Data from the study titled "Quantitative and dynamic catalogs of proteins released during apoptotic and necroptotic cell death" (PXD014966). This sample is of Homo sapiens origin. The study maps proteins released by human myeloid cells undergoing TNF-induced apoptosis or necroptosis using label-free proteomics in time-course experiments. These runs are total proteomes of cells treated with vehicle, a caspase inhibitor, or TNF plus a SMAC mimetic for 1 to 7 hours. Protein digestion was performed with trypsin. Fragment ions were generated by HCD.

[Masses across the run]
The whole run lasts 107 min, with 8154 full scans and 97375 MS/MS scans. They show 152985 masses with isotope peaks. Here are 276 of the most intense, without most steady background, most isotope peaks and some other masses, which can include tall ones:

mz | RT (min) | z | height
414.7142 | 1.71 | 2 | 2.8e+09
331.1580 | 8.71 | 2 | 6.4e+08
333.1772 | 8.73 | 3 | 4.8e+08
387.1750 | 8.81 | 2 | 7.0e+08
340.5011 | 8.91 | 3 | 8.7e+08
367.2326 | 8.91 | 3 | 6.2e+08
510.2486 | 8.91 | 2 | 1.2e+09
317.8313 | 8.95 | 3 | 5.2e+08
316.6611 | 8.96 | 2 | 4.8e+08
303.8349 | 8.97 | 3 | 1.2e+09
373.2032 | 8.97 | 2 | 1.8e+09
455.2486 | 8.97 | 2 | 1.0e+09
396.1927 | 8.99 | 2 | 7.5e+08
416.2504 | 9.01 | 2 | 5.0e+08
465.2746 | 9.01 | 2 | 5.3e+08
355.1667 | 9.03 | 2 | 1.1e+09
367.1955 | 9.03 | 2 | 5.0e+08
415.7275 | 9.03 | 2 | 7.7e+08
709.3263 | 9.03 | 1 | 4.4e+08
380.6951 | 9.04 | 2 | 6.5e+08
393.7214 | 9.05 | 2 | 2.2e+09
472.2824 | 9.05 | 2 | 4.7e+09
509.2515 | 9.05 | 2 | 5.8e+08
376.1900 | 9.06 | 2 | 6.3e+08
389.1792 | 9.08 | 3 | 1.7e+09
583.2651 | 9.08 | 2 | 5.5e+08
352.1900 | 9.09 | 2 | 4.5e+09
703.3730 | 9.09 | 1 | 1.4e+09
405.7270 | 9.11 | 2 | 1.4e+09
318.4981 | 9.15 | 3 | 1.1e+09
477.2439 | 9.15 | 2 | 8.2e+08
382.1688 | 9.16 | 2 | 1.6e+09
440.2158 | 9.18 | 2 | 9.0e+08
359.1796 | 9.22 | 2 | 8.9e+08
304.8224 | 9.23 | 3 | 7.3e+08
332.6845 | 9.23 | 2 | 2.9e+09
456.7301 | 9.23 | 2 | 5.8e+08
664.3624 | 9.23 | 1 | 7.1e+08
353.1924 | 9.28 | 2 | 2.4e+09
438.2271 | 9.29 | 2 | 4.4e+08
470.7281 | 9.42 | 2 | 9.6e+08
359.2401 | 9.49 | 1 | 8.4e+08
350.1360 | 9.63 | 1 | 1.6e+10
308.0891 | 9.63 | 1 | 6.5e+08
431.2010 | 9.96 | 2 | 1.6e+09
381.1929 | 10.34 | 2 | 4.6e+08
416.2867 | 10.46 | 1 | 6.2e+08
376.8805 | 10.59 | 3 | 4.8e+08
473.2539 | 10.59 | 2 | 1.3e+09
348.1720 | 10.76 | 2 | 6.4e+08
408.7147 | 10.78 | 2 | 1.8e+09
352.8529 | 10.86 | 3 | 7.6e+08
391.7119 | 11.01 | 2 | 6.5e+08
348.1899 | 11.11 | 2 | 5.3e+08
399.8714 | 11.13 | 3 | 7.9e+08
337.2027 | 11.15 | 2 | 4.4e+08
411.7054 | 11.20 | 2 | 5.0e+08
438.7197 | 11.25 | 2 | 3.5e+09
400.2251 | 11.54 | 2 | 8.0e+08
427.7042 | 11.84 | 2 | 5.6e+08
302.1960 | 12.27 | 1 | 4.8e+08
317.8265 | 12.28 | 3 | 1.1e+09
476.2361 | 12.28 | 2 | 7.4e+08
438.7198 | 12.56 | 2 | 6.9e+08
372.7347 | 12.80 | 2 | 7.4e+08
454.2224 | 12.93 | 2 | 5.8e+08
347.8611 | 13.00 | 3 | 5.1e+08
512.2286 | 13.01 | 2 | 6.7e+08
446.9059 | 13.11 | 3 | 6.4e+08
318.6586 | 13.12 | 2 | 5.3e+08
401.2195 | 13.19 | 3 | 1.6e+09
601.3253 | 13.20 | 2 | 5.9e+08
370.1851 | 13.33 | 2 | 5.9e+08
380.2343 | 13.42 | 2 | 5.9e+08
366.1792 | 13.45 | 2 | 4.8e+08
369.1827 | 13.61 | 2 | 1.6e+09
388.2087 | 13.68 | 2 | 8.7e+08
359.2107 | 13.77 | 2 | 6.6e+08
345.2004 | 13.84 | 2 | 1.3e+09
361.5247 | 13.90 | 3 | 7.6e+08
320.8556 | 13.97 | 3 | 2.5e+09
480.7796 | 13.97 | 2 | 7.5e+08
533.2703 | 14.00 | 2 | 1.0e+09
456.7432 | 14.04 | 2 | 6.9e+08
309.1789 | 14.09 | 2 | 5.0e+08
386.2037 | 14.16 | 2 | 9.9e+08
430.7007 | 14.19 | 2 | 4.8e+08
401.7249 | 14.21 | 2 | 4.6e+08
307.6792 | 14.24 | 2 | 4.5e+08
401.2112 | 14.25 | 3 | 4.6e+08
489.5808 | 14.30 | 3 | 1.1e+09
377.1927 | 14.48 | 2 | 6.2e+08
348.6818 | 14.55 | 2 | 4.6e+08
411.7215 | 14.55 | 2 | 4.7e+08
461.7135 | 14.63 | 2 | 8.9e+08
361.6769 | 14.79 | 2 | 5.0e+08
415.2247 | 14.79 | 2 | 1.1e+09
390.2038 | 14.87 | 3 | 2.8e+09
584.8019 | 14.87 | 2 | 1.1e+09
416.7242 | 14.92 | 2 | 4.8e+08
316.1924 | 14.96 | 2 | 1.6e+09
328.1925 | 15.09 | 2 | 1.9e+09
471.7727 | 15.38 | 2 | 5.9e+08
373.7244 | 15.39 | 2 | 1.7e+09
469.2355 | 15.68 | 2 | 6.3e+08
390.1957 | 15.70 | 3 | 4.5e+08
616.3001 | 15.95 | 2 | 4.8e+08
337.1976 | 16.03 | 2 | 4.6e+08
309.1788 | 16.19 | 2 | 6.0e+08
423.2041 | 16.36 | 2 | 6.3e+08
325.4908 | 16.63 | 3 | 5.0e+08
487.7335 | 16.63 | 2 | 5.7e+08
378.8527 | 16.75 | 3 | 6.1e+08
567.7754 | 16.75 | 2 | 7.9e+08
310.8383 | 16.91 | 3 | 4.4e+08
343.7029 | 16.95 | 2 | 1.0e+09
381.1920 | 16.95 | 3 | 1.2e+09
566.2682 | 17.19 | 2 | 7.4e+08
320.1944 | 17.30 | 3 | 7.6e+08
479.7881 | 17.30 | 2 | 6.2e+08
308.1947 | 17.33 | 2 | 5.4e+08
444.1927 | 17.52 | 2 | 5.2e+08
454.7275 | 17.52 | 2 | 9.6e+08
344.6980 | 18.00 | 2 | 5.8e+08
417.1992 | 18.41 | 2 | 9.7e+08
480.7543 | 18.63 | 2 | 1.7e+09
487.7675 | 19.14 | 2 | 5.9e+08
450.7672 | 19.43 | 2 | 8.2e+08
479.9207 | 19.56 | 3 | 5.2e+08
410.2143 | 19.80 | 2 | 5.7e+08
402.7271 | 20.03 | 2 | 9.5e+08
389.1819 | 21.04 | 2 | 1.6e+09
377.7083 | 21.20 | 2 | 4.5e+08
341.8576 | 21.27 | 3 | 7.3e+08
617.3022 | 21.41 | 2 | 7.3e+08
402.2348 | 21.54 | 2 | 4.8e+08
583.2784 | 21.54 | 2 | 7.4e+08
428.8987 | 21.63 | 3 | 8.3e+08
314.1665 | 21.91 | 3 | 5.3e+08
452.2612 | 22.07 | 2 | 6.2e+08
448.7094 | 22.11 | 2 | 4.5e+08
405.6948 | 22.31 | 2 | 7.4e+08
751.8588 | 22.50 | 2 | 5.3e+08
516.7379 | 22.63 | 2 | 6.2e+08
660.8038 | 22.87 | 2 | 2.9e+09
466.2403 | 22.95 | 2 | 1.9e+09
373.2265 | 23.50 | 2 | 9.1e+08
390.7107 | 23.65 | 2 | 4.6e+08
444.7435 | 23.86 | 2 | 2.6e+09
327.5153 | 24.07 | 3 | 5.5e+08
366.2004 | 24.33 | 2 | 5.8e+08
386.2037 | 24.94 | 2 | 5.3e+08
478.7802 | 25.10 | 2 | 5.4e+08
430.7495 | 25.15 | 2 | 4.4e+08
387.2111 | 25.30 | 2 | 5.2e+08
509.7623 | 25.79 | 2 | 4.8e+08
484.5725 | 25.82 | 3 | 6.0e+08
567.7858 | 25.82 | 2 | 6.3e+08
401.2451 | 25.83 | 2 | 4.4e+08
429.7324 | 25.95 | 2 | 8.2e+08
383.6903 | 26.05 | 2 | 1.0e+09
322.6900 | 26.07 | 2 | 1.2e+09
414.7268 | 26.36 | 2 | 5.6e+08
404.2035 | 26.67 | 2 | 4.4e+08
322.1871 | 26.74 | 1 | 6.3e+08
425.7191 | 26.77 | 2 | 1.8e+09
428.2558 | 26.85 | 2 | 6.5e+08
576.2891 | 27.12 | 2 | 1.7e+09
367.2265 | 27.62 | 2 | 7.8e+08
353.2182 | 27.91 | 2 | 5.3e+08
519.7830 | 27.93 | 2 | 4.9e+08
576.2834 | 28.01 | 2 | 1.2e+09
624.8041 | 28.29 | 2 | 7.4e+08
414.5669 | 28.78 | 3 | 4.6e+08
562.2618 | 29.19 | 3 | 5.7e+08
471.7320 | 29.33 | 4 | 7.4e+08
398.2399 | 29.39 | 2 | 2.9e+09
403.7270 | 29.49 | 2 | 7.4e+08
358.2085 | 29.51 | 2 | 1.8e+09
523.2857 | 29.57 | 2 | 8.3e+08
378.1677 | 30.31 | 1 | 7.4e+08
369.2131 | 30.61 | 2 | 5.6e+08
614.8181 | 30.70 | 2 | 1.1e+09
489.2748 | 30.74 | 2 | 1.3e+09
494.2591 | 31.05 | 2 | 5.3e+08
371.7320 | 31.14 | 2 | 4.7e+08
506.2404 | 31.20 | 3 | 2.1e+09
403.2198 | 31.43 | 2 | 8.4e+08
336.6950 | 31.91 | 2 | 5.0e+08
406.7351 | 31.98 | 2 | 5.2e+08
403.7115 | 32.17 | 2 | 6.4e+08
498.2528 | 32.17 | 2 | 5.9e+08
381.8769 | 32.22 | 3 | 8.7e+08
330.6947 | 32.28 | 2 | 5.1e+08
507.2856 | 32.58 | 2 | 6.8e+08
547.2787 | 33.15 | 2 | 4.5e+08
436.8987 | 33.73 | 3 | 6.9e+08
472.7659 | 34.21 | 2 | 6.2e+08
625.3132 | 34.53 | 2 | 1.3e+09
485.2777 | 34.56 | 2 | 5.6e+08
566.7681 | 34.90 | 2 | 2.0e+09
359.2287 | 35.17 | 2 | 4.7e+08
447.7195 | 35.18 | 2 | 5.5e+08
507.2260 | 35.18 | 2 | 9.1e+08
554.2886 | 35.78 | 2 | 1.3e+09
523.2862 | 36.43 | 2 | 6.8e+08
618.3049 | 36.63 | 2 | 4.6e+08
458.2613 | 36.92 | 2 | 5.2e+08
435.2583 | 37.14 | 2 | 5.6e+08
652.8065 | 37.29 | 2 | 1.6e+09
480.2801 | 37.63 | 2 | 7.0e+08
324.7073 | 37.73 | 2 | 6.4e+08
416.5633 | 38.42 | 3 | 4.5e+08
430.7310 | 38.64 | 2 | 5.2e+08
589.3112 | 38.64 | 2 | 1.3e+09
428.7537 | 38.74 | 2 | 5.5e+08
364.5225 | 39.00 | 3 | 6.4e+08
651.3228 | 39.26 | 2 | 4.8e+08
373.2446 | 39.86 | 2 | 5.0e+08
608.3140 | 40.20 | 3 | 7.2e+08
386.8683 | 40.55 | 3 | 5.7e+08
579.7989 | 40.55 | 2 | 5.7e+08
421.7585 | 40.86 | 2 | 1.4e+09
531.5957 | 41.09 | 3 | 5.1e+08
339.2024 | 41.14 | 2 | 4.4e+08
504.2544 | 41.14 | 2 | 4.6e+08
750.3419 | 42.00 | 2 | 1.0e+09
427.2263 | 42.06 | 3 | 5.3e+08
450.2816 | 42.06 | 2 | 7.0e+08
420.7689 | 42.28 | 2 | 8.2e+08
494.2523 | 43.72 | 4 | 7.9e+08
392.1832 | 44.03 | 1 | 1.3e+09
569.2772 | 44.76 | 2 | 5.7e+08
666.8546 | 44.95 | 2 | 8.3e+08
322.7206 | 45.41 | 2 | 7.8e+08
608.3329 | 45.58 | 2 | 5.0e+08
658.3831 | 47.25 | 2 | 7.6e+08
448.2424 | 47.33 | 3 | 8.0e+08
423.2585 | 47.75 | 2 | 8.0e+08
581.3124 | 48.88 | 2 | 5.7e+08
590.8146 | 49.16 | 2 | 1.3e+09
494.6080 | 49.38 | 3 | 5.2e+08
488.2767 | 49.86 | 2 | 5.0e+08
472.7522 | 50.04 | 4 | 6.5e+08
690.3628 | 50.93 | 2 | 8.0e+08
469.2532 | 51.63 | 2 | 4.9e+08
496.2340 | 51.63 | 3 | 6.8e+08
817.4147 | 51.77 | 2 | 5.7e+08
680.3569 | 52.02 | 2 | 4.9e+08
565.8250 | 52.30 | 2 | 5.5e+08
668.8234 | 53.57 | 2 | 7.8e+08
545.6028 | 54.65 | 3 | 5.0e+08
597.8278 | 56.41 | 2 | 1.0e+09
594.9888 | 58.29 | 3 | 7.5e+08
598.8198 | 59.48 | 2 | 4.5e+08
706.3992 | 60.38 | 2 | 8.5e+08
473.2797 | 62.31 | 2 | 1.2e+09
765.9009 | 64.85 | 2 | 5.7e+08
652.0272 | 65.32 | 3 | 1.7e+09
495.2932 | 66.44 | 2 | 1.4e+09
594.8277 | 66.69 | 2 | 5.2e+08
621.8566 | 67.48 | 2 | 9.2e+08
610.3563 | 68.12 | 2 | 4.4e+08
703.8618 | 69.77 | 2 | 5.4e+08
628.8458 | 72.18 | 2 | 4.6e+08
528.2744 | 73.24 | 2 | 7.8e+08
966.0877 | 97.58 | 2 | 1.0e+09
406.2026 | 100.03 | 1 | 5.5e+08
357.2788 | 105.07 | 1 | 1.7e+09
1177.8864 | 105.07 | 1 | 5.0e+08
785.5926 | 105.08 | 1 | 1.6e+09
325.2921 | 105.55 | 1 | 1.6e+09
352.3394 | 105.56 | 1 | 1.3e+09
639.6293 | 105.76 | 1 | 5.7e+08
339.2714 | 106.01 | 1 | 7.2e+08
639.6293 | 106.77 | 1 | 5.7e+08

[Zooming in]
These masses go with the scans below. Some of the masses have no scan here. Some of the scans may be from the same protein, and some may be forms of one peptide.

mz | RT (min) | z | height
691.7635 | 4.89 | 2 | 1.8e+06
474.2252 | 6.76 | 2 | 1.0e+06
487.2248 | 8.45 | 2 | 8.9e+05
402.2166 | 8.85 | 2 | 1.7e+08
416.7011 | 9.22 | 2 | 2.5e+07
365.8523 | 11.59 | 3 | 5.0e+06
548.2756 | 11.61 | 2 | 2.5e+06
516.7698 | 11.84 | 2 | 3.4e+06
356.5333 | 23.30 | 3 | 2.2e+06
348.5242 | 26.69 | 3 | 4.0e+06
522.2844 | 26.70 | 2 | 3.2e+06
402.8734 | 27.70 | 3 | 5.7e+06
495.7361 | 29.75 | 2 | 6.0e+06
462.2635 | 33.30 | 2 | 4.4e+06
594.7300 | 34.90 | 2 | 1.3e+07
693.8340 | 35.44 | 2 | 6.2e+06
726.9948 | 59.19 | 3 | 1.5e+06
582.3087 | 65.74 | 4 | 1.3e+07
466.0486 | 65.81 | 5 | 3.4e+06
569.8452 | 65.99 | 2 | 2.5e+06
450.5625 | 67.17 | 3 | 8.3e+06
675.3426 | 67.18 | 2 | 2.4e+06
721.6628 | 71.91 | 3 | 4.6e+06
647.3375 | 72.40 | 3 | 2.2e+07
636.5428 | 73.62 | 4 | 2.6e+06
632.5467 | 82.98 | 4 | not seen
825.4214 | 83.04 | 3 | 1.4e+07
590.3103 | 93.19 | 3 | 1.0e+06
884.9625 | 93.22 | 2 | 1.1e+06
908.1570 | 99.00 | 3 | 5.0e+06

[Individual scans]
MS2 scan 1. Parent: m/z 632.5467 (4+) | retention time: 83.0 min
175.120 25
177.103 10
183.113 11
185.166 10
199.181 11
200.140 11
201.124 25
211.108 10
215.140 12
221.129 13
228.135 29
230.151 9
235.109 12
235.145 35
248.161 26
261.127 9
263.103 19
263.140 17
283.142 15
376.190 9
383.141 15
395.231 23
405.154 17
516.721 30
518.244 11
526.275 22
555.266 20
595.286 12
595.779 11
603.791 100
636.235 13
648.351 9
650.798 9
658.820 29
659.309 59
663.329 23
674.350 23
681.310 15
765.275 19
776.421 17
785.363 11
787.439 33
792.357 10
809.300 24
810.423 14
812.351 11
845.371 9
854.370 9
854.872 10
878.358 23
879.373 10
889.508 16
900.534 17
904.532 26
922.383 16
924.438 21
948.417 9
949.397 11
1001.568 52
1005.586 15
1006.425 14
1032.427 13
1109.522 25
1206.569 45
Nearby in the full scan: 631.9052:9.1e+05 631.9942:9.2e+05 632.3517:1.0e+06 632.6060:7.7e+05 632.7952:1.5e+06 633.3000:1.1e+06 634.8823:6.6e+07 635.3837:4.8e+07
Annotation: 183.113 (internal-TV-H2O), 200.140 (a2+), 201.124 (internal-TV), 211.108 (b2-NH3+), 228.135 (b2+), 230.151 (y2-H2O+), 248.161 (y2+), 283.142 (internal-QPG), 395.231 (y3+), 518.244 (y8-NH3++), 526.275 (y4+), 555.266 (y9++), 595.286 (y10-NH3++), 603.791 (y10++), 658.820 (y11-H2O++), 659.309 (y11-NH3++), 663.329 (y5+), 681.310 (internal-PGQNFH), 809.300 (b7+), 922.383 (b8+), 924.438 (y7+), 1109.522 (y9+), 1206.569 (y10+)
Proposed peptide: LNATNIELATVQPGQNFHMFTK + an iron(III) ion in place of three protons (+52.911 Da) (site open) 40%; or anything else 60%
Source protein: Proteasome subunit alpha type-5 (PSMA5, P28066), if the peptide is right

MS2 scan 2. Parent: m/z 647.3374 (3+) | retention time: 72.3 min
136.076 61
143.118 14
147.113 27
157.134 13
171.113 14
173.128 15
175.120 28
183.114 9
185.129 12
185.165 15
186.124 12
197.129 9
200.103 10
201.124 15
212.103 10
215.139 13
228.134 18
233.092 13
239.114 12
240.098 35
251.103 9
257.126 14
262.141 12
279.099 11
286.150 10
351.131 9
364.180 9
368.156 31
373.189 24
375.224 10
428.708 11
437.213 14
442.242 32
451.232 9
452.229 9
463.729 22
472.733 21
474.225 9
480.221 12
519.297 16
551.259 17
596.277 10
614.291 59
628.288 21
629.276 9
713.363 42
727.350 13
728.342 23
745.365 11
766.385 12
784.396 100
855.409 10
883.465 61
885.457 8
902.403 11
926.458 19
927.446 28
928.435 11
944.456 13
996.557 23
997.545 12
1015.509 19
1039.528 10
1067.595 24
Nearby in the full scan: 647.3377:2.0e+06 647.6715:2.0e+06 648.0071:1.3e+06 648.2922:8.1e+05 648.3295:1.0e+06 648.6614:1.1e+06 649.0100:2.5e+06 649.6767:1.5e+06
Annotation: 143.118 (internal-VA-CO), 147.113 (y1+), 157.134 (internal-AL-CO), 171.113 (internal-VA), 185.129 (internal-AL), 200.103 (internal-QA), 228.134 (internal-VQ), 239.114 (b2-H2O+), 240.098 (b2-NH3+), 257.126 (b2+), 368.156 (b3-NH3+), 442.242 (y4+), 596.277 (y6-H2O+), 614.291 (y6+), 628.288 (b5-H2O+), 629.276 (b5-NH3+), 713.363 (y7+), 727.350 (b6-H2O+), 728.342 (b6-NH3+), 745.365 (b6+), 766.385 (y8-H2O+), 784.396 (y8+), 855.409 (b7-H2O+), 883.465 (y9+), 926.458 (b8-H2O+), 944.456 (b8+), 996.557 (y10+), 1039.528 (b9-H2O+), 1067.595 (y11+)
Proposed peptide: QQQFNVQALVAVGDHASK 99%
Source protein: Aspartate--tRNA ligase, cytoplasmic (DARS1, P14868)

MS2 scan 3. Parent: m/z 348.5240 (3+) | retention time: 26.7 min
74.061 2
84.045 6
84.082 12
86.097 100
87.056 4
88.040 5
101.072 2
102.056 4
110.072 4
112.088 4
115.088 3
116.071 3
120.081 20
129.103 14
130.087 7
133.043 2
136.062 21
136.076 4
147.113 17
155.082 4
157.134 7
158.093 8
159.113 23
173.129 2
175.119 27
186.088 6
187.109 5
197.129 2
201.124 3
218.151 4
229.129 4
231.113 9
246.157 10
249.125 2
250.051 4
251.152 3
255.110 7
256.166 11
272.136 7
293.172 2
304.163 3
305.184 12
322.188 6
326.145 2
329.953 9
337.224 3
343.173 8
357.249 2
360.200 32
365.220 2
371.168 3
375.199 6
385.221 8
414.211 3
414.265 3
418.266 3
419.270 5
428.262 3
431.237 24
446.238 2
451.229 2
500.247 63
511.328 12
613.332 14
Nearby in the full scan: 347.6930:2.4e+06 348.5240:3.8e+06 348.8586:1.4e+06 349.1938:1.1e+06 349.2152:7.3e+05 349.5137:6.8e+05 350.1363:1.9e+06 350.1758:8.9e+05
Annotation: 86.097 (immonium L/I), 87.056 (immonium N), 88.040 (a1+), 112.088 (immonium R-NH3), 158.093 (y1-NH3+), 175.119 (y1+), 186.088 (internal-AN), 229.129 (y2-NH3+), 246.157 (y2+), 255.110 (b2-NH3+), 272.136 (b2+), 343.173 (y3-NH3+), 360.200 (y3+), 385.221 (b3+), 414.211 (y4-NH3+), 431.237 (y4+), 500.247 (b4+), 613.332 (b5+)
Proposed peptide: DRIDIANAR 99%
Source protein: Synaptosomal-associated protein 23 (SNAP23, O00161)
Further peaks fit a co-eluting peptide: LHAEFAAER, charge 3, m/z 348.51; its peaks: 251.152 (b2+), 304.163 (y2+), 322.188 (b3+), 375.199 (y3+), 446.238 (y4+), 451.229 (b4+)

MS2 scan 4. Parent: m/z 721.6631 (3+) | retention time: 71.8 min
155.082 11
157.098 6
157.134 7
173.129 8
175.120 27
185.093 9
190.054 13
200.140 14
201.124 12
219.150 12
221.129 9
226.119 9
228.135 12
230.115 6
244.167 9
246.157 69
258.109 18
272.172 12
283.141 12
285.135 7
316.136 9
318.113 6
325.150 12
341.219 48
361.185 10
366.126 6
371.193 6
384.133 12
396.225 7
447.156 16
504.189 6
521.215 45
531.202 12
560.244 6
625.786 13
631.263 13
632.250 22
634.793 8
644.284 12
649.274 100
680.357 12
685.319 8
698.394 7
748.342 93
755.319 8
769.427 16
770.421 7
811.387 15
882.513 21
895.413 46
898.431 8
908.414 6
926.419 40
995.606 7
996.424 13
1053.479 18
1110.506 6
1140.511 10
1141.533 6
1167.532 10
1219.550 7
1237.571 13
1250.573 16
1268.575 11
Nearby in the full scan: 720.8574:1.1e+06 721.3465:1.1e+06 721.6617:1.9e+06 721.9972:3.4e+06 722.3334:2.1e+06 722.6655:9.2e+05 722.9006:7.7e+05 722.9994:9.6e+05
Annotation: 155.082 (b2+), 157.098 (internal-PS-CO), 175.120 (y1+), 185.093 (internal-PS), 200.140 (internal-VQ-CO), 226.119 (internal-PQ), 228.135 (internal-VQ), 246.157 (y2+), 283.141 (b3+), 285.135 (internal-FH), 316.136 (y5-H2O++), 361.185 (y3+), 384.133 (internal-HMD), 396.225 (b4+), 504.189 (y4-NH3+), 521.215 (y4+), 531.202 (internal-FHMD), 625.786 (b12-H2O++), 631.263 (y5-H2O+), 632.250 (y5-NH3+), 634.793 (b12++), 649.274 (y5+), 680.357 (b6+), 748.342 (y6+), 811.387 (b7+), 895.413 (y7+), 898.431 (a8+), 908.414 (b8-H2O+), 926.419 (b8+), 1053.479 (y9+), 1110.506 (b10+), 1140.511 (y10+), 1167.532 (b11+), 1219.550 (y11-H2O+), 1237.571 (y11+), 1250.573 (b12-H2O+), 1268.575 (b12+)
Proposed peptide: GPQLFHMDPSGTFVQC[Carbamidomethyl]DAR 99%
Source protein: Proteasome subunit alpha type-5 (PSMA5, P28066)

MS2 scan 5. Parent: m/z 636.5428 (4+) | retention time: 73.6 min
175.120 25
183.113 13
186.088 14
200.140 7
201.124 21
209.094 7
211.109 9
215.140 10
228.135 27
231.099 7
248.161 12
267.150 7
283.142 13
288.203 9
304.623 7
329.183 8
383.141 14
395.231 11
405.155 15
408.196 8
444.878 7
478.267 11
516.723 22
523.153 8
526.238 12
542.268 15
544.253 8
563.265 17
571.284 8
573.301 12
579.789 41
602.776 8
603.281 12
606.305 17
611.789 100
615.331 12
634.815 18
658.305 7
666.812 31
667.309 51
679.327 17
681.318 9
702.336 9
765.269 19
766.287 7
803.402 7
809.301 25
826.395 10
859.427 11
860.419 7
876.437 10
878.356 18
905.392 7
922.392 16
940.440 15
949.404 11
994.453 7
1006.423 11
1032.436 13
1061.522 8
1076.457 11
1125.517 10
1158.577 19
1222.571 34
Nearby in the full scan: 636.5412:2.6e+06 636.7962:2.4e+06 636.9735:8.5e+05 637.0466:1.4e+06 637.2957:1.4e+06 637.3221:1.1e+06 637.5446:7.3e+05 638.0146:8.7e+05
Annotation: 183.113 (internal-TV-H2O), 186.088 (internal-NA), 200.140 (a2+), 201.124 (internal-TV), 211.109 (b2-NH3+), 228.135 (b2+), 248.161 (y2+), 283.142 (internal-QPG), 329.183 (internal-TNI), 395.231 (y3+), 408.196 (y10+++), 478.267 (y4-CH4SO+), 526.238 (y8-NH3++), 542.268 (y4+), 544.253 (internal-PGQNF), 563.265 (y9++), 579.789 (y10-CH4SO++), 603.281 (y10-NH3++), 611.789 (y10++), 615.331 (y5-CH4SO+), 666.812 (y11-H2O++), 667.309 (y11-NH3++), 679.327 (y5+), 681.318 (internal-PGQNFH), 809.301 (b7+), 826.395 (y6+), 859.427 (y15-NH3++), 876.437 (y7-CH4SO+), 922.392 (b8+), 940.440 (y7+), 1061.522 (y9-CH4SO+), 1076.457 (b10-H2O+), 1125.517 (y9+), 1158.577 (y10-CH4SO+), 1222.571 (y10+)
Proposed peptide: LNATNIELATVQPGQNFHM[Oxidation]FTK and an iron(III) ion in place of three protons (+52.911 Da), position not fixed by the fragments 90%
Source protein: Proteasome subunit alpha type-5 (PSMA5, P28066)

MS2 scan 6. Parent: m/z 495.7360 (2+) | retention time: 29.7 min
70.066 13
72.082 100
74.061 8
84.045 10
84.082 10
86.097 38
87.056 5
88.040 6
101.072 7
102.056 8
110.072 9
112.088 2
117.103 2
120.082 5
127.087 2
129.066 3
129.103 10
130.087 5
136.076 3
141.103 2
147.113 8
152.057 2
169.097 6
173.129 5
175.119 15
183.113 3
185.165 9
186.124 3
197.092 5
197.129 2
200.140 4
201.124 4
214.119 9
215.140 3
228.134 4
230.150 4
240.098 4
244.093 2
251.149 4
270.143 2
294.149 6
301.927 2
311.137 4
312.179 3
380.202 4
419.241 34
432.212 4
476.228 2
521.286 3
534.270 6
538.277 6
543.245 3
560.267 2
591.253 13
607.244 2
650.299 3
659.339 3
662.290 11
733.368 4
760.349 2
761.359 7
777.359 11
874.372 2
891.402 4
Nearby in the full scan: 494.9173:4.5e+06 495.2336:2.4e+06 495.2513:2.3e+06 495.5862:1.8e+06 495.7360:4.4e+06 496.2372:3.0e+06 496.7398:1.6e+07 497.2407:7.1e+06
Annotation: 70.066 (immonium P), 72.082 (immonium V), 84.045 (immonium E-H2O), 87.056 (immonium N), 88.040 (immonium D), 102.056 (immonium E), 112.088 (immonium R-NH3), 120.082 (immonium F), 175.119 (y1+), 186.124 (a2+), 197.092 (b2-NH3+), 214.119 (b2+), 244.093 (internal-NE), 311.137 (b3-NH3+), 419.241 (y3+), 534.270 (y4+), 777.359 (y6+), 874.372 (y7-NH3+), 891.402 (y7+)
Proposed peptide: VNNEDPFR 99%
Source protein: Epidermal growth factor receptor substrate 15 (EPS15, P42566)

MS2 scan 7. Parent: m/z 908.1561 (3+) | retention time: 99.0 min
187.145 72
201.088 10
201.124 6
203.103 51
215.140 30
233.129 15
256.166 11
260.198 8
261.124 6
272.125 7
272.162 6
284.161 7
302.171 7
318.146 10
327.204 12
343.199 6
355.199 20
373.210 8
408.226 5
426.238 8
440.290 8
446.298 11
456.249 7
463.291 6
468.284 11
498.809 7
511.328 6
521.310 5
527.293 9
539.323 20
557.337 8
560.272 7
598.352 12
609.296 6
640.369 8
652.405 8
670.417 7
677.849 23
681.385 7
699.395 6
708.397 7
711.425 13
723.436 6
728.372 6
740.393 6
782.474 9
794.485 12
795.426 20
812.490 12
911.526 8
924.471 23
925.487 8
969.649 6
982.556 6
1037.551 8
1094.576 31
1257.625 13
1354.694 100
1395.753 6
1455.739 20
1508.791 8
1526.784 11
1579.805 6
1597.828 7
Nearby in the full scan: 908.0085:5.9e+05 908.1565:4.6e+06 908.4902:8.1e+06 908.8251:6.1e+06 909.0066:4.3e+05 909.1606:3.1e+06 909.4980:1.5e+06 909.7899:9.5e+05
Annotation: 187.145 (a2+), 201.088 (internal-AE), 201.124 (internal-IS), 215.140 (b2+), 233.129 (internal-PY-CO), 256.166 (internal-ALA), 260.198 (y2+), 261.124 (internal-PY), 272.125 (internal-AEA), 272.162 (y5-H2O++), 284.161 (b3-H2O+), 302.171 (b3+), 318.146 (internal-PYG), 327.204 (internal-AIAA), 343.199 (internal-SALA), 355.199 (b4-H2O+), 373.210 (b4+), 446.298 (y4+), 468.284 (b5-H2O+), 539.323 (b6-H2O+), 557.337 (b6+), 560.272 (internal-PYGIE), 652.405 (b7-H2O+), 670.417 (b7+), 677.849 (y12++), 708.397 (y6+), 723.436 (b8-H2O+), 728.372 (y13++), 794.485 (b9-H2O+), 795.426 (y7+), 812.490 (b9+), 924.471 (y8+), 1037.551 (y9+), 1094.576 (y10+), 1257.625 (y11+), 1354.694 (y12+), 1455.739 (y13+), 1526.784 (y14+), 1579.805 (y15-H2O+), 1597.828 (y15+)
Proposed peptide: TISALAIAALAEAATPYGIESFDSVLK 90%
Source protein: Splicing factor 3B subunit 1 (SF3B1, O75533)

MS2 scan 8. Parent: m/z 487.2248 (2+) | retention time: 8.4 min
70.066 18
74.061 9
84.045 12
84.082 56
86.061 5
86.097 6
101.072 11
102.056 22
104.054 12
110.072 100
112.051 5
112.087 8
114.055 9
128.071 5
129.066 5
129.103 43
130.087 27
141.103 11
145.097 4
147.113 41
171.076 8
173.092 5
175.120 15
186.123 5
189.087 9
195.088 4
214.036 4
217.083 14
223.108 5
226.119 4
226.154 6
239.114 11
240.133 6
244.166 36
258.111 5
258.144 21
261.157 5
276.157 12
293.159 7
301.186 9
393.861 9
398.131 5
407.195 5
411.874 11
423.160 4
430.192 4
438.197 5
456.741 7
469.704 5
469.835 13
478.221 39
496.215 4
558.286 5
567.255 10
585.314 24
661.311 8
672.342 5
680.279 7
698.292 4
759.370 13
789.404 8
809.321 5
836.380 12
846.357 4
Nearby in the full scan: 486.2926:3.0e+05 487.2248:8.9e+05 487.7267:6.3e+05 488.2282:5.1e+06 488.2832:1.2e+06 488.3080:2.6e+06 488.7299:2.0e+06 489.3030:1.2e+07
Annotation: 74.061 (immonium T), 84.045 (immonium E-H2O), 84.082 (immonium K-NH3), 101.072 (immonium Q), 102.056 (immonium E), 104.054 (immonium M), 110.072 (immonium H), 129.103 (y1-H2O+), 130.087 (y1-NH3+), 147.113 (y1+), 239.114 (b2+), 258.144 (y2-H2O+), 276.157 (y2+), 407.195 (y3+), 430.192 (internal-TQEA), 478.221 (parent-H2O++), 496.215 (b4+), 567.255 (b5+), 680.279 (b6-H2O+), 698.292 (b6+), 809.321 (b7-H2O+), 836.380 (y7+)
Proposed peptide: HTQEAMEK 99%
Source protein: Proto-oncogene vav (VAV1, P15498)

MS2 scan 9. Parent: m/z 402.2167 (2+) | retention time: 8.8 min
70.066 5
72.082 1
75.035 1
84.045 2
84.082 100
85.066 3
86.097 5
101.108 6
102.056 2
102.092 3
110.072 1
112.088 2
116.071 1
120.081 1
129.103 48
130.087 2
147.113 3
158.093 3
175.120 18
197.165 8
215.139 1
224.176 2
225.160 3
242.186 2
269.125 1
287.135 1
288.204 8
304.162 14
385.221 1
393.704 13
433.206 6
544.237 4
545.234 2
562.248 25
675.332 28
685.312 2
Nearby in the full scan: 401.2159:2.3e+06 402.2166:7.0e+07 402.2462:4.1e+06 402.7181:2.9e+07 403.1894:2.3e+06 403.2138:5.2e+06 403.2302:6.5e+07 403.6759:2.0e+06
Annotation: 84.045 (immonium E-H2O), 84.082 (immonium K-NH3), 86.097 (immonium L/I), 101.108 (immonium K), 102.056 (immonium E), 129.103 (y1-H2O+), 130.087 (y1-NH3+), 147.113 (y1+), 242.186 (y2-H2O+), 269.125 (b3-H2O+), 287.135 (b3+), 393.704 (parent-NH3++), 544.237 (b5+)
Proposed peptide: SAQQELK 85%; or anything else 15%
Source protein: Small vasohibin-binding protein (SVBP, Q8N300)

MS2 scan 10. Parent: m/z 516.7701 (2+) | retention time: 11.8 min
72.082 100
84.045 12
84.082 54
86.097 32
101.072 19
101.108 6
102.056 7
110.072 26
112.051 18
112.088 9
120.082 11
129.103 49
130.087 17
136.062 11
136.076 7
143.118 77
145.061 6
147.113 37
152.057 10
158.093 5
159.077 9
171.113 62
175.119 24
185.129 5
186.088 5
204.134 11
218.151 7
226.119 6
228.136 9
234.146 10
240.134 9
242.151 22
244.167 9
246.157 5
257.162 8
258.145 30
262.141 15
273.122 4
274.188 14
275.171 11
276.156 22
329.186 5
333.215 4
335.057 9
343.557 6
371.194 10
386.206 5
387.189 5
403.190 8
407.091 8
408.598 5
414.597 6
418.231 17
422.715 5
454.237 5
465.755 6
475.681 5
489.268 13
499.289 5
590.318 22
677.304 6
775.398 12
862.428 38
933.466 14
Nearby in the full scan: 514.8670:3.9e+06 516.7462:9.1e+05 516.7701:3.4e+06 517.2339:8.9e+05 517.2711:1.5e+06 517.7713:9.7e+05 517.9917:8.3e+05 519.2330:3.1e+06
Annotation: 72.082 (immonium V), 84.045 (immonium Q-NH3), 84.082 (immonium K-NH3), 101.072 (immonium Q), 101.108 (immonium K), 129.103 (y1-H2O+), 130.087 (y1-NH3+), 143.118 (a2+), 145.061 (internal-SG), 147.113 (y1+), 158.093 (internal-GQ-CO), 159.077 (internal-AS), 171.113 (b2+), 186.088 (internal-GQ), 228.136 (internal-AGV), 240.134 (b3-H2O+), 258.145 (b3+), 262.141 (y2+), 273.122 (internal-SGQ), 329.186 (internal-TAGV), 418.231 (y4+), 422.715 (y9-H2O++), 489.268 (y5+), 590.318 (y6+), 775.398 (y8+), 862.428 (y9+), 933.466 (y10+)
Proposed peptide: VASGQTAGVDK 99%
Source protein: Echinoderm microtubule-associated protein-like 3 (EML3, Q32P44)

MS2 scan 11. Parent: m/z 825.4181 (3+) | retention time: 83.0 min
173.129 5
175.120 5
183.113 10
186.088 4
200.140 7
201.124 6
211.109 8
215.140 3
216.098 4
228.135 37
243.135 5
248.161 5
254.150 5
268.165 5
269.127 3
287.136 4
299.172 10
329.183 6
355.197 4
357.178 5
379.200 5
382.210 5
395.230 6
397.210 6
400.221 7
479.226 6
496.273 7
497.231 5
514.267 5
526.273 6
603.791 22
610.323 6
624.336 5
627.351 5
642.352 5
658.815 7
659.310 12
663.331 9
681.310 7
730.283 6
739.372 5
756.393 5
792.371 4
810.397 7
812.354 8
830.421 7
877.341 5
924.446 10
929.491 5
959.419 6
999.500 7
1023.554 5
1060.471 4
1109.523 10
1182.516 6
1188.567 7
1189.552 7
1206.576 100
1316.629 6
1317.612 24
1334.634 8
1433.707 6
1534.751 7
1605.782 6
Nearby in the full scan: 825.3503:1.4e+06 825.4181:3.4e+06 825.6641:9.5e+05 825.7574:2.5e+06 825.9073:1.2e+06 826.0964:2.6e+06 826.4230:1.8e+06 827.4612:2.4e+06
Against scan 5, the neutral mass is about 68.91 Da lighter. Recurring here: scan 5's b2+, y2+ and y3+.
Annotation: 173.129 (internal-TV-CO), 183.113 (internal-TV-H2O), 186.088 (internal-NA), 200.140 (a2+), 201.124 (internal-TV), 211.109 (b2-NH3+), 215.140 (internal-IE-CO), 216.098 (internal-TN), 228.135 (b2+), 243.135 (internal-IE), 248.161 (y2+), 269.127 (internal-NAT-H2O), 287.136 (internal-NAT), 299.172 (b3+), 329.183 (internal-TNI), 357.178 (internal-NIE), 382.210 (b4-H2O+), 395.230 (y3+), 400.221 (b4+), 514.267 (b5+), 526.273 (y4+), 603.791 (y10++), 610.323 (b6-NH3+), 627.351 (b6+), 658.815 (y11-H2O++), 659.310 (y11-NH3++), 663.331 (y5+), 681.310 (internal-PGQNFH), 756.393 (b7+), 810.397 (y6+), 924.446 (y7+), 1023.554 (b10-H2O+), 1109.523 (y9+), 1188.567 (y10-H2O+), 1189.552 (y10-NH3+), 1206.576 (y10+), 1316.629 (y11-H2O+), 1317.612 (y11-NH3+), 1334.634 (y11+), 1433.707 (y12+), 1534.751 (y13+), 1605.782 (y14+)
Proposed peptide: LNATNIELATVQPGQNFHMFTK 99%
Source protein: Proteasome subunit alpha type-5 (PSMA5, P28066)

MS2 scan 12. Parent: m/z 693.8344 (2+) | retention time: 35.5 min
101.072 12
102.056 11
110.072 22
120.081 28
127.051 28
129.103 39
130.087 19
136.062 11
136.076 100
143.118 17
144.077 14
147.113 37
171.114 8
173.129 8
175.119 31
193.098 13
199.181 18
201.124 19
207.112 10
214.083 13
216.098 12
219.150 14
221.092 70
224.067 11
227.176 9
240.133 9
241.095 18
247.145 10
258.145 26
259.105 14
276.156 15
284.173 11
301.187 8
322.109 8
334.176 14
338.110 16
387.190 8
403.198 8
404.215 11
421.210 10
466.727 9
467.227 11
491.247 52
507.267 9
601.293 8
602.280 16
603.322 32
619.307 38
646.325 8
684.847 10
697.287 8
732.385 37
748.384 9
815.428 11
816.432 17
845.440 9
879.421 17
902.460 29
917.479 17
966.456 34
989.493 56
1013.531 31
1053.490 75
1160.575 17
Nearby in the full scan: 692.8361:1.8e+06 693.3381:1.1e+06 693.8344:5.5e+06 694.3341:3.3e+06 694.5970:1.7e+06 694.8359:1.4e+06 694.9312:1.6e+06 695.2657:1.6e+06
Annotation: 101.072 (immonium Q), 102.056 (immonium E), 129.103 (y1-H2O+), 130.087 (y1-NH3+), 136.076 (immonium Y), 143.118 (internal-GI-CO), 147.113 (y1+), 171.114 (internal-GI), 173.129 (internal-IS-CO), 193.098 (a2+), 201.124 (internal-IS), 216.098 (internal-QS), 221.092 (b2+), 258.145 (y2-H2O+), 276.156 (y2+), 322.109 (internal-SSM[Oxidation]), 334.176 (b3+), 387.190 (y3-NH3+), 403.198 (b4-H2O+), 404.215 (y3+), 421.210 (b4+), 491.247 (y4+), 601.293 (y5-H2O+), 602.280 (y5-NH3+), 619.307 (y5+), 732.385 (y6+), 815.428 (y7-CH4SO+), 879.421 (y7+), 902.460 (y8-CH4SO+), 966.456 (y8+), 989.493 (y9-CH4SO+), 1053.490 (y9+)
Proposed peptide: YGISSM[Oxidation]IQSQEK 99%
Source protein: Aspartate--tRNA ligase, cytoplasmic (DARS1, P14868)

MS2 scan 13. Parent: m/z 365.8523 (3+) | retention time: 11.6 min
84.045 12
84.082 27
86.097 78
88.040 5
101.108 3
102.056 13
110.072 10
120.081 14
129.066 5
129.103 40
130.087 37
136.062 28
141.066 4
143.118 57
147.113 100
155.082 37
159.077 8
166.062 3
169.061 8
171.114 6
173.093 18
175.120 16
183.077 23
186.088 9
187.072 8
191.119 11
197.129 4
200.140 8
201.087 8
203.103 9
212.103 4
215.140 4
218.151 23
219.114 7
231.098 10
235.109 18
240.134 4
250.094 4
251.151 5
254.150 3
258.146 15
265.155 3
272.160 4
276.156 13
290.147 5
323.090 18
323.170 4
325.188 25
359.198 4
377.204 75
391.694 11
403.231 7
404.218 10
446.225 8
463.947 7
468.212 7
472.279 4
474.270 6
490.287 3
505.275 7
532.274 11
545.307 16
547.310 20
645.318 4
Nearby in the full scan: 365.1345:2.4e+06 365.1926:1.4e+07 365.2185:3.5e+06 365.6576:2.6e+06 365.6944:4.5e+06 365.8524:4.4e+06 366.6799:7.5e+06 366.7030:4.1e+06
Annotation: 84.045 (immonium E-H2O), 84.082 (immonium K-NH3), 86.097 (immonium L/I), 88.040 (immonium D), 101.108 (immonium K), 102.056 (immonium E), 110.072 (immonium H), 129.103 (y1-H2O+), 130.087 (y1-NH3+), 147.113 (y1+), 173.093 (a2+), 183.077 (b2-H2O+), 201.087 (b2+), 391.694 (y7++), 446.225 (y4+), 645.318 (y6+)
Proposed peptide: AEIHAQPSDK 99%
Source protein: Isoform Alpha-6X1A of Integrin alpha-6 (ITGA6, P23229-2) (or a close relative)

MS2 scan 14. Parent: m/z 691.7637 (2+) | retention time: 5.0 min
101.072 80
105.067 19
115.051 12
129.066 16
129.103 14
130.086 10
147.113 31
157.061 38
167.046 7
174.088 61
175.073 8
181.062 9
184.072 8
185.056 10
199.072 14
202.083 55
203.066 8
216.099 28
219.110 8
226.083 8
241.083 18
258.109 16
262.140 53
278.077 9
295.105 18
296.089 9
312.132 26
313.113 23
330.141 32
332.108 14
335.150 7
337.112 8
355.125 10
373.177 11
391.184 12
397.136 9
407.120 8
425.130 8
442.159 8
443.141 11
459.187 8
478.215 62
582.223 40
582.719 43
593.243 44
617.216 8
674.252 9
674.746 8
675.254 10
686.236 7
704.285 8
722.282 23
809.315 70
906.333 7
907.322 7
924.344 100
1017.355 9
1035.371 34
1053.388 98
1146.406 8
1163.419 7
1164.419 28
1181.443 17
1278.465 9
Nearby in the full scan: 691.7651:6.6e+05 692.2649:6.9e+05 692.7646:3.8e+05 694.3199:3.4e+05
Annotation: 101.072 (immonium Q), 129.103 (y1-H2O+), 130.086 (y1-NH3+), 147.113 (y1+), 174.088 (a2+), 175.073 (internal-DS-CO), 184.072 (b2-H2O+), 185.056 (b2-NH3+), 202.083 (b2+), 203.066 (internal-DS), 216.099 (internal-SQ), 258.109 (internal-QE), 262.140 (y2+), 312.132 (b3-H2O+), 313.113 (b3-NH3+), 330.141 (b3+), 332.108 (internal-EDS), 373.177 (y3-H2O+), 391.184 (y3+), 442.159 (b4-NH3+), 459.187 (b4+), 478.215 (y4+), 582.223 (y10-H2O++), 582.719 (y10-NH3++), 593.243 (y5+), 722.282 (y6+), 809.315 (y7+), 906.333 (y8-H2O+), 907.322 (y8-NH3+), 924.344 (y8+), 1035.371 (y9-H2O+), 1053.388 (y9+), 1164.419 (y10-NH3+), 1181.443 (y10+)
Proposed peptide: NSQEDSEDSEDK 99%
Source protein: Nuclear ubiquitous casein and cyclin-dependent kinase substrate 1 (NUCKS1, Q9H1E3)

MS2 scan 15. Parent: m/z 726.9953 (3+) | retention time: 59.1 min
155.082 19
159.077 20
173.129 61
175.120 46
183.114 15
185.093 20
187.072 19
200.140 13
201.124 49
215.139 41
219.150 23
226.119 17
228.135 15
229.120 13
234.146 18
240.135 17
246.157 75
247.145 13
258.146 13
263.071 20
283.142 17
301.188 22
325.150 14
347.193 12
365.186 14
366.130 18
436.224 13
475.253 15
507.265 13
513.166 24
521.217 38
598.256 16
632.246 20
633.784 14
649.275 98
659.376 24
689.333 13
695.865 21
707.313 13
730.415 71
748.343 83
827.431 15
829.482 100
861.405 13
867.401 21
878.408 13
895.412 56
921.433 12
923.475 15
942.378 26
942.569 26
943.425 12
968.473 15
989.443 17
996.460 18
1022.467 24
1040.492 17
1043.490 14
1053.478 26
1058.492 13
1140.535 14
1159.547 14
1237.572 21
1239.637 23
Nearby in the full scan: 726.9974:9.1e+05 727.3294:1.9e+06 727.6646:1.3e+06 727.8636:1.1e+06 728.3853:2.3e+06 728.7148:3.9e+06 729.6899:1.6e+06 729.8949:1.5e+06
Relative to scan 4, the neutral mass is about 16.00 Da heavier. Shared peaks include that scan's y1+, y2+, y4+, y5+, y6+, y7+, y9+ and y11+.
Annotation: 155.082 (b2+), 175.120 (y1+), 246.157 (y2+), 283.142 (b3+), 521.217 (y4+), 632.246 (y5-NH3+), 633.784 (b12-H2O++), 649.275 (y5+), 707.313 (b13-H2O++), 748.343 (y6+), 895.412 (y7+), 996.460 (y8+), 1053.478 (y9+), 1237.572 (y11+)
Proposed peptide: GPQLFHM[Oxidation]DPSGTFVQC[Carbamidomethyl]DAR 99%
Source protein: Proteasome subunit alpha type-5 (PSMA5, P28066)
Further peaks fit a co-eluting peptide: YSDM[Oxidation]IVAAIQAEK, charge 2, m/z 727.87; its peaks: 347.193 (y3+), 366.130 (b3+), 475.253 (y4+), 513.166 (b4+), 659.376 (y6+), 730.415 (y7+), 829.482 (y8+), 867.401 (b8+), 942.569 (y9+)

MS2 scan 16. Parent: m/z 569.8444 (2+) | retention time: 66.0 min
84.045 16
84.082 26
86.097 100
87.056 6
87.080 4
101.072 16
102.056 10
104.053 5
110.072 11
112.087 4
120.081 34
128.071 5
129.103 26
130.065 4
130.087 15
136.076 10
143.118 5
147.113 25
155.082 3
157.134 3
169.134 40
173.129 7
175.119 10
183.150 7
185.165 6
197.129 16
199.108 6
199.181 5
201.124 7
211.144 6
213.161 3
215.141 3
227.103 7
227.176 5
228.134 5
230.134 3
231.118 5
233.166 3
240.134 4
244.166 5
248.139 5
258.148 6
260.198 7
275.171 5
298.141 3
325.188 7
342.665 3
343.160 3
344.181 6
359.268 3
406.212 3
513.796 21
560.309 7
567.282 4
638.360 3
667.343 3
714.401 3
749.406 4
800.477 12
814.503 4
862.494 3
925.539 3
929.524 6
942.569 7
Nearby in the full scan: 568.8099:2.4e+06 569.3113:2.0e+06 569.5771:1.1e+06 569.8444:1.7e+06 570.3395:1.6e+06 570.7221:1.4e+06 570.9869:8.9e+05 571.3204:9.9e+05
Annotation: 84.045 (immonium Q-NH3), 84.082 (immonium K-NH3), 86.097 (immonium L/I), 87.056 (immonium N), 101.072 (immonium Q), 129.103 (y1-H2O+), 130.087 (y1-NH3+), 147.113 (y1+), 169.134 (a2+), 197.129 (b2+), 260.198 (y2+), 325.188 (b3+), 343.160 (internal-VQD), 359.268 (y3+), 667.343 (b6+), 814.503 (y7+), 925.539 (y8-NH3+), 942.569 (y8+)
Proposed peptide: PVQDLNIVLK 99%
Source protein: Pseudouridylate synthase RPUSD2 (RPUSD2, Q8IZ73)

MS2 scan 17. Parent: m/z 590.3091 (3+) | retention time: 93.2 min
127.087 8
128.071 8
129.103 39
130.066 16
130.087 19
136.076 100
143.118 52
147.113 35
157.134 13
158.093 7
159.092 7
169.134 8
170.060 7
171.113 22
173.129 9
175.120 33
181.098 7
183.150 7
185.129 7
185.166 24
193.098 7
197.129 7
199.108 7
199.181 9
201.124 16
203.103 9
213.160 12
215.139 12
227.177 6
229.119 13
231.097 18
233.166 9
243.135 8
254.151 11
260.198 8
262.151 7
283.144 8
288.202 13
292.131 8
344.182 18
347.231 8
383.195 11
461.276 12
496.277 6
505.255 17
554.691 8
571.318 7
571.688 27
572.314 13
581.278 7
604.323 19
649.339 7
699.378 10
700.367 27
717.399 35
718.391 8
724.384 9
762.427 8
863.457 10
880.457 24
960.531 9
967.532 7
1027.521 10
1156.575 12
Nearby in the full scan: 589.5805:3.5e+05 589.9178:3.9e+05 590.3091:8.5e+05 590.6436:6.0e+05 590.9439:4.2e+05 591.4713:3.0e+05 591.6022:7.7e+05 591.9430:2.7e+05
Annotation: 129.103 (y1-H2O+), 130.087 (y1-NH3+), 136.076 (immonium Y), 143.118 (a2+), 147.113 (y1+), 171.113 (b2+), 173.129 (internal-SL-CO), 185.166 (internal-LV-CO), 197.129 (internal-LT-H2O), 201.124 (internal-SL), 203.103 (internal-TE-CO), 213.160 (internal-LV), 215.139 (internal-LT), 229.119 (internal-VE), 231.097 (internal-TE), 243.135 (internal-EL), 254.151 (b3-H2O+), 260.198 (y2+), 292.131 (internal-YQ), 344.182 (internal-LTE), 347.231 (y3+), 383.195 (b4-H2O+), 461.276 (y4+), 496.277 (b5-H2O+), 505.255 (y8-H2O++), 571.318 (y5-H2O+), 572.314 (y5-NH3+), 699.378 (y6-H2O+), 700.367 (y6-NH3+), 717.399 (y6+), 724.384 (b7-H2O+), 880.457 (y7+), 1027.521 (y8+), 1156.575 (y9+)
Proposed peptide: GLTELVEFYQQNSLK 99%
Source protein: Proto-oncogene vav (VAV1, P15498)

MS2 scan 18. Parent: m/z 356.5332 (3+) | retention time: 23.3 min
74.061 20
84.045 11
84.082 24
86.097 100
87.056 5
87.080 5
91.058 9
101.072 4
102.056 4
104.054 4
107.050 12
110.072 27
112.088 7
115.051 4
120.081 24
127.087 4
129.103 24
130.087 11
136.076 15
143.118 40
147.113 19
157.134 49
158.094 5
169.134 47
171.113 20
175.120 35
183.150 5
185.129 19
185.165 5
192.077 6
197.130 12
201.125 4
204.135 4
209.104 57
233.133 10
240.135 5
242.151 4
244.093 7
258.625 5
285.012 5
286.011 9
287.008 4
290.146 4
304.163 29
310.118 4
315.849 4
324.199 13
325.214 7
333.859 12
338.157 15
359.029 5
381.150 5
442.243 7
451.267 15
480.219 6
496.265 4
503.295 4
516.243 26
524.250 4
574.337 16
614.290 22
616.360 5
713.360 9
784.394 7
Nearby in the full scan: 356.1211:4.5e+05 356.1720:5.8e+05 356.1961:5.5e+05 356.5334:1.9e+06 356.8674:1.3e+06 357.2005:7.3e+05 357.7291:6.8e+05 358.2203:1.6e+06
Against scan 2, this peptide measures about 872.41 Da lighter. Shared peaks include scan 2's y1+, y4+, y6+, y7+ and y8+.
Annotation: 74.061 (y1++), 84.082 (immonium K-NH3), 86.097 (immonium L/I), 110.072 (immonium H), 129.103 (y1-H2O+), 130.087 (y1-NH3+), 147.113 (y1+), 157.134 (a2+), 185.129 (b2+), 310.118 (internal-GDH), 381.150 (internal-GDHA), 442.243 (y4+), 614.290 (y6+), 713.360 (y7+), 784.394 (y8+)
Proposed peptide: ALVAVGDHASK 99%
Source protein: Aspartate--tRNA ligase, cytoplasmic (DARS1, P14868)

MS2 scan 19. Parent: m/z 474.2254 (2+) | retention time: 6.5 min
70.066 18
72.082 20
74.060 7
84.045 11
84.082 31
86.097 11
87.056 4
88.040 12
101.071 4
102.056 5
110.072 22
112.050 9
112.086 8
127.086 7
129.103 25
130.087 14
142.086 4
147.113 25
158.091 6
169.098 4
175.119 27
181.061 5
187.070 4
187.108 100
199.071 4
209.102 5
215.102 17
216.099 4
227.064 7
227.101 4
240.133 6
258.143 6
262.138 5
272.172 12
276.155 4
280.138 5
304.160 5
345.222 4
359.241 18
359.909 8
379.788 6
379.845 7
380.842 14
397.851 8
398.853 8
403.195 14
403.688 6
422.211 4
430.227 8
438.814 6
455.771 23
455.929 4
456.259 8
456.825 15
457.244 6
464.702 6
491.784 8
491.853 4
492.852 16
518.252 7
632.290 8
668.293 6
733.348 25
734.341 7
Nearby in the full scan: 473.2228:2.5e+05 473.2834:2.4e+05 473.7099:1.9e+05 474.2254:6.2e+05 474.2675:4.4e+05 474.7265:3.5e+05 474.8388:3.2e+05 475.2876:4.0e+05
Annotation: 72.082 (immonium V), 74.060 (immonium T), 84.045 (immonium E-H2O), 84.082 (immonium K-NH3), 87.056 (immonium N), 88.040 (a1+), 101.071 (immonium Q), 102.056 (immonium E), 129.103 (y1-H2O+), 130.087 (y1-NH3+), 147.113 (y1+), 187.108 (a2+), 215.102 (b2+), 258.143 (y2-H2O+), 276.155 (y2+), 518.252 (y4+), 632.290 (y5+), 733.348 (y6+)
Proposed peptide: DVTNNQEK 95%
Source protein: Exosome complex exonuclease RRP44 (DIS3, Q9Y2L1)

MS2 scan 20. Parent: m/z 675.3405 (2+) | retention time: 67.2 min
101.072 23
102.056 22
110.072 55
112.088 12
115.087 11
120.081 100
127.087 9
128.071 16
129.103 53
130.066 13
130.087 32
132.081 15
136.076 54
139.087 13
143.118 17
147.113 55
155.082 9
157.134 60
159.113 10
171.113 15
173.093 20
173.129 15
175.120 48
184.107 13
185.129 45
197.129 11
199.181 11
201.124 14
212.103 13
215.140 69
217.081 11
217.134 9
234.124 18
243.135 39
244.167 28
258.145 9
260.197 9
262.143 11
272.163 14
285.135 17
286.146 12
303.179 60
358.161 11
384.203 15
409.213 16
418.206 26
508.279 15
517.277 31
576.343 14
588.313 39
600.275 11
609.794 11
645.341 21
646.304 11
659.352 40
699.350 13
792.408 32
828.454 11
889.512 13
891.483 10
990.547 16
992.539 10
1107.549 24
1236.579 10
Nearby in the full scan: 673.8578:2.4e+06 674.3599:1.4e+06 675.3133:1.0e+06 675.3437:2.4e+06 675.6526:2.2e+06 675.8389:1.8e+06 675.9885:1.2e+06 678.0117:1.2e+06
Annotation: 102.056 (immonium E), 110.072 (immonium H), 120.081 (immonium F), 129.103 (y1-H2O+), 130.087 (y1-NH3+), 147.113 (y1+), 215.140 (a2+), 243.135 (b2+), 262.143 (y2+), 358.161 (b3+), 384.203 (internal-VFH), 409.213 (y3+), 508.279 (y4+), 609.794 (y10-H2O++), 645.341 (y5+), 792.408 (y6+), 891.483 (y7+), 992.539 (y8+), 1107.549 (y9+), 1236.579 (y10+)
Proposed peptide: IEDTVFHVFDK 99%
Source protein: Exosome complex exonuclease RRP44 (DIS3, Q9Y2L1)

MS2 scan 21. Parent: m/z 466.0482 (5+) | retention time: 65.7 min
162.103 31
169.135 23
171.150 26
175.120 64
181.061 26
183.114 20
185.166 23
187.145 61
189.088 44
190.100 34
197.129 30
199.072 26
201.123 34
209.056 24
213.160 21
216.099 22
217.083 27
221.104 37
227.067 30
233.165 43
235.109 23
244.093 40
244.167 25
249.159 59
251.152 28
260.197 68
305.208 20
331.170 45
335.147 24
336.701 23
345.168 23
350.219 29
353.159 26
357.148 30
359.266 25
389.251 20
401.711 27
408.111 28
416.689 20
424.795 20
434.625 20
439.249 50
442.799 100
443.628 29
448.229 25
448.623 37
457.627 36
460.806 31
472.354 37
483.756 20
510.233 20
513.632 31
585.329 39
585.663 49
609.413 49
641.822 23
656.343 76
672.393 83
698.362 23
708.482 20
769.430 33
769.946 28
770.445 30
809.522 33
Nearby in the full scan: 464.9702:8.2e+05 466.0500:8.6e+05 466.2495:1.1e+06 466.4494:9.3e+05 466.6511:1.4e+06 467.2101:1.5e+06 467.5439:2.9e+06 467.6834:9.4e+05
Annotation: 216.099 (a2+), 227.067 (b2-NH3+), 244.093 (b2+), 260.197 (y2+), 305.208 (y5++), 335.147 (internal-SQH-H2O), 350.219 (internal-VHL), 353.159 (internal-SQH), 359.266 (y3+), 472.354 (y4+), 513.632 (y14+++), 585.329 (y16+++), 585.663 (y16+++ M+1), 609.413 (y5+), 708.482 (y6+), 769.946 (y14++), 770.445 (y14++ M+1), 809.522 (y7+)
Proposed peptide: DQDTLSQHGIHDGLTVHLVIK 90%
Source protein: Ubiquilin-1 (UBQLN1, Q9UMX0)

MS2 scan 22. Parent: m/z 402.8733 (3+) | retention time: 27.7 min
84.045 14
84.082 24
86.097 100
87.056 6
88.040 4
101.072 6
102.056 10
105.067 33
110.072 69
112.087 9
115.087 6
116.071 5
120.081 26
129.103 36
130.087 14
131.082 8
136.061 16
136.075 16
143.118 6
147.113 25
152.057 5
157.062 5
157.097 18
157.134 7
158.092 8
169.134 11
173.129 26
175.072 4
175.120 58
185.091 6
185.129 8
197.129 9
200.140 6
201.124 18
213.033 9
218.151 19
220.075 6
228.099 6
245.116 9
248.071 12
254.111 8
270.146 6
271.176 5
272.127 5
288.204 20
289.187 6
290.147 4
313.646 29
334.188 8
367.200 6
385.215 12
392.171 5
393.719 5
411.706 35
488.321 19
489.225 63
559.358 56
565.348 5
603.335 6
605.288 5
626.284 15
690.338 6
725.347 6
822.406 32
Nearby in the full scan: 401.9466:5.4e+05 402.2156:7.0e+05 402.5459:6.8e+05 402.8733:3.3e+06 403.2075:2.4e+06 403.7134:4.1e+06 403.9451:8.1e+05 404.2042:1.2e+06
Annotation: 86.097 (immonium L/I), 110.072 (immonium H), 112.087 (immonium R-NH3), 157.062 (internal-SS-H2O), 157.097 (a2+), 158.092 (y1-NH3+), 169.134 (internal-PV-CO), 173.129 (internal-SI-CO), 175.072 (internal-SS), 175.120 (y1+), 185.091 (b2+), 197.129 (internal-PV), 201.124 (internal-SI), 245.116 (y4++), 254.111 (b3-H2O+), 272.127 (b3+), 313.646 (y5++), 334.188 (internal-PVH), 367.200 (b4-H2O+), 392.171 (y3+), 411.706 (y7++), 489.225 (y4+), 626.284 (y5+), 725.347 (y6+), 822.406 (y7+)
Proposed peptide: PSSIPVHPC[Carbamidomethyl]GR 99%
Source protein: Pseudouridylate synthase RPUSD2 (RPUSD2, Q8IZ73)

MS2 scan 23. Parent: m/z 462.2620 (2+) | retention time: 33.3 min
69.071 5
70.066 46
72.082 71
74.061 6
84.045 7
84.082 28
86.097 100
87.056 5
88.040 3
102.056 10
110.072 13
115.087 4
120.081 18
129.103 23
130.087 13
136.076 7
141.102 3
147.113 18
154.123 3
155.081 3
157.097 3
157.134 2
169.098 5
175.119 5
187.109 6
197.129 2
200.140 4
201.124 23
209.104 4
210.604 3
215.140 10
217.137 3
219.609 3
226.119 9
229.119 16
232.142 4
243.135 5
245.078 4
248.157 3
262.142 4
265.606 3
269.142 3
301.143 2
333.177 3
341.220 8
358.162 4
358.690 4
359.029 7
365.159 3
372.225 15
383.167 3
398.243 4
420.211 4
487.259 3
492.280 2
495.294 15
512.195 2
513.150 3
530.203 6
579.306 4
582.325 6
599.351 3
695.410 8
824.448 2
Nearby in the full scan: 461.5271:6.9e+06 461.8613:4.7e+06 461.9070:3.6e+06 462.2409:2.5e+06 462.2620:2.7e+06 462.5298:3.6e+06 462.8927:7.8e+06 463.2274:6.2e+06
Annotation: 70.066 (immonium P), 72.082 (immonium V), 84.045 (immonium E-H2O), 84.082 (immonium K-NH3), 86.097 (immonium L/I), 102.056 (immonium E), 129.103 (y1-H2O+), 130.087 (y1-NH3+), 147.113 (y1+), 155.081 (internal-PG), 201.124 (a2+), 215.140 (internal-EL-CO), 229.119 (b2+), 243.135 (internal-EL), 341.220 (y3+), 398.243 (y4+), 495.294 (y5+), 582.325 (y6+), 695.410 (y7+), 824.448 (y8+)
Proposed peptide: VELSPGPPK 99%
Source protein: Pseudouridylate synthase RPUSD2 (RPUSD2, Q8IZ73)

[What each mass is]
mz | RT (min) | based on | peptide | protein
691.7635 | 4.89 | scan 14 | NSQEDSEDSEDK | NUCKS1
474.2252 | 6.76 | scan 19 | DVTNNQEK | DIS3
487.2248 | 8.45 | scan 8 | HTQEAMEK | VAV1
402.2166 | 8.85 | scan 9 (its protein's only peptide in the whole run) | SAQQELK | SVBP (rests on one peptide)
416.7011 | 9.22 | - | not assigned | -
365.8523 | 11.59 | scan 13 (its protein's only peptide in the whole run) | AEIHAQPSDK | ITGA6 (or a close relative) (rests on one peptide)
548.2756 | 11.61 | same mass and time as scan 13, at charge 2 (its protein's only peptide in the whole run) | AEIHAQPSDK | ITGA6 (or a close relative) (rests on one peptide)
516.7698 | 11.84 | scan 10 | VASGQTAGVDK | EML3
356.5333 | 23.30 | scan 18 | ALVAVGDHASK | DARS1
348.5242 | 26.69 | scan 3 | DRIDIANAR | SNAP23
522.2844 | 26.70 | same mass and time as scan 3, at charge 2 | DRIDIANAR | SNAP23
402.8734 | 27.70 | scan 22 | PSSIPVHPC[Carbamidomethyl]GR | RPUSD2
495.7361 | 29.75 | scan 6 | VNNEDPFR | EPS15
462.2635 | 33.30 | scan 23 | VELSPGPPK | RPUSD2
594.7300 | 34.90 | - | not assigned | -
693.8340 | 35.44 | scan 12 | YGISSM[Oxidation]IQSQEK | DARS1
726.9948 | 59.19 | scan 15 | GPQLFHM[Oxidation]DPSGTFVQC[Carbamidomethyl]DAR | PSMA5
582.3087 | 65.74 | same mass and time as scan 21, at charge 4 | DQDTLSQHGIHDGLTVHLVIK | UBQLN1
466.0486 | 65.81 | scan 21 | DQDTLSQHGIHDGLTVHLVIK | UBQLN1
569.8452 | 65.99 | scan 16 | PVQDLNIVLK | RPUSD2
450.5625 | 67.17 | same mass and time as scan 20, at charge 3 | IEDTVFHVFDK | DIS3
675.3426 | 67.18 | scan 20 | IEDTVFHVFDK | DIS3
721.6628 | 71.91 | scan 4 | GPQLFHMDPSGTFVQC[Carbamidomethyl]DAR | PSMA5
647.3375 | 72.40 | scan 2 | QQQFNVQALVAVGDHASK | DARS1
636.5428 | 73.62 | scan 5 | LNATNIELATVQPGQNFHM[Oxidation]FTK, carrying an iron(III) ion in place of three protons (+52.911 Da) at an undetermined site | PSMA5
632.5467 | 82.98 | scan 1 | LNATNIELATVQPGQNFHMFTK with an iron(III) ion in place of three protons (+52.911 Da) (unlocalised) (only a guess) | PSMA5, if the peptide is right
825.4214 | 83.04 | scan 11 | LNATNIELATVQPGQNFHMFTK | PSMA5
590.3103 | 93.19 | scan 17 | GLTELVEFYQQNSLK | VAV1
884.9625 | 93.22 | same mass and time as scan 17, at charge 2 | GLTELVEFYQQNSLK | VAV1
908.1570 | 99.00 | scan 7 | TISALAIAALAEAATPYGIESFDSVLK | SF3B1

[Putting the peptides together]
- Scans 2, 12 and 18: 3 peptides of Aspartate--tRNA ligase, cytoplasmic (DARS1, P14868). These scans cover residues 29-40 and 82-99 of its 501 residues.
- Scans 4, 5, 11 and 15: 2 peptides of Proteasome subunit alpha type-5 (PSMA5, P28066). These scans cover residues 150-168 and 210-231 of its 241 residues. Scan 1 may belong here too.
- Scans 8 and 17: 2 peptides of Proto-oncogene vav (VAV1, P15498). These scans cover residues 346-353 and 737-751 of its 845 residues.
- Scans 16, 22 and 23: 3 peptides of Pseudouridylate synthase RPUSD2 (RPUSD2, Q8IZ73). These scans cover residues 65-73, 193-202 and 238-248 of its 545 residues.
- Scans 19 and 20: 2 peptides of Exosome complex exonuclease RRP44 (DIS3, Q9Y2L1). These scans cover residues 111-118 and 896-906 of its 958 residues.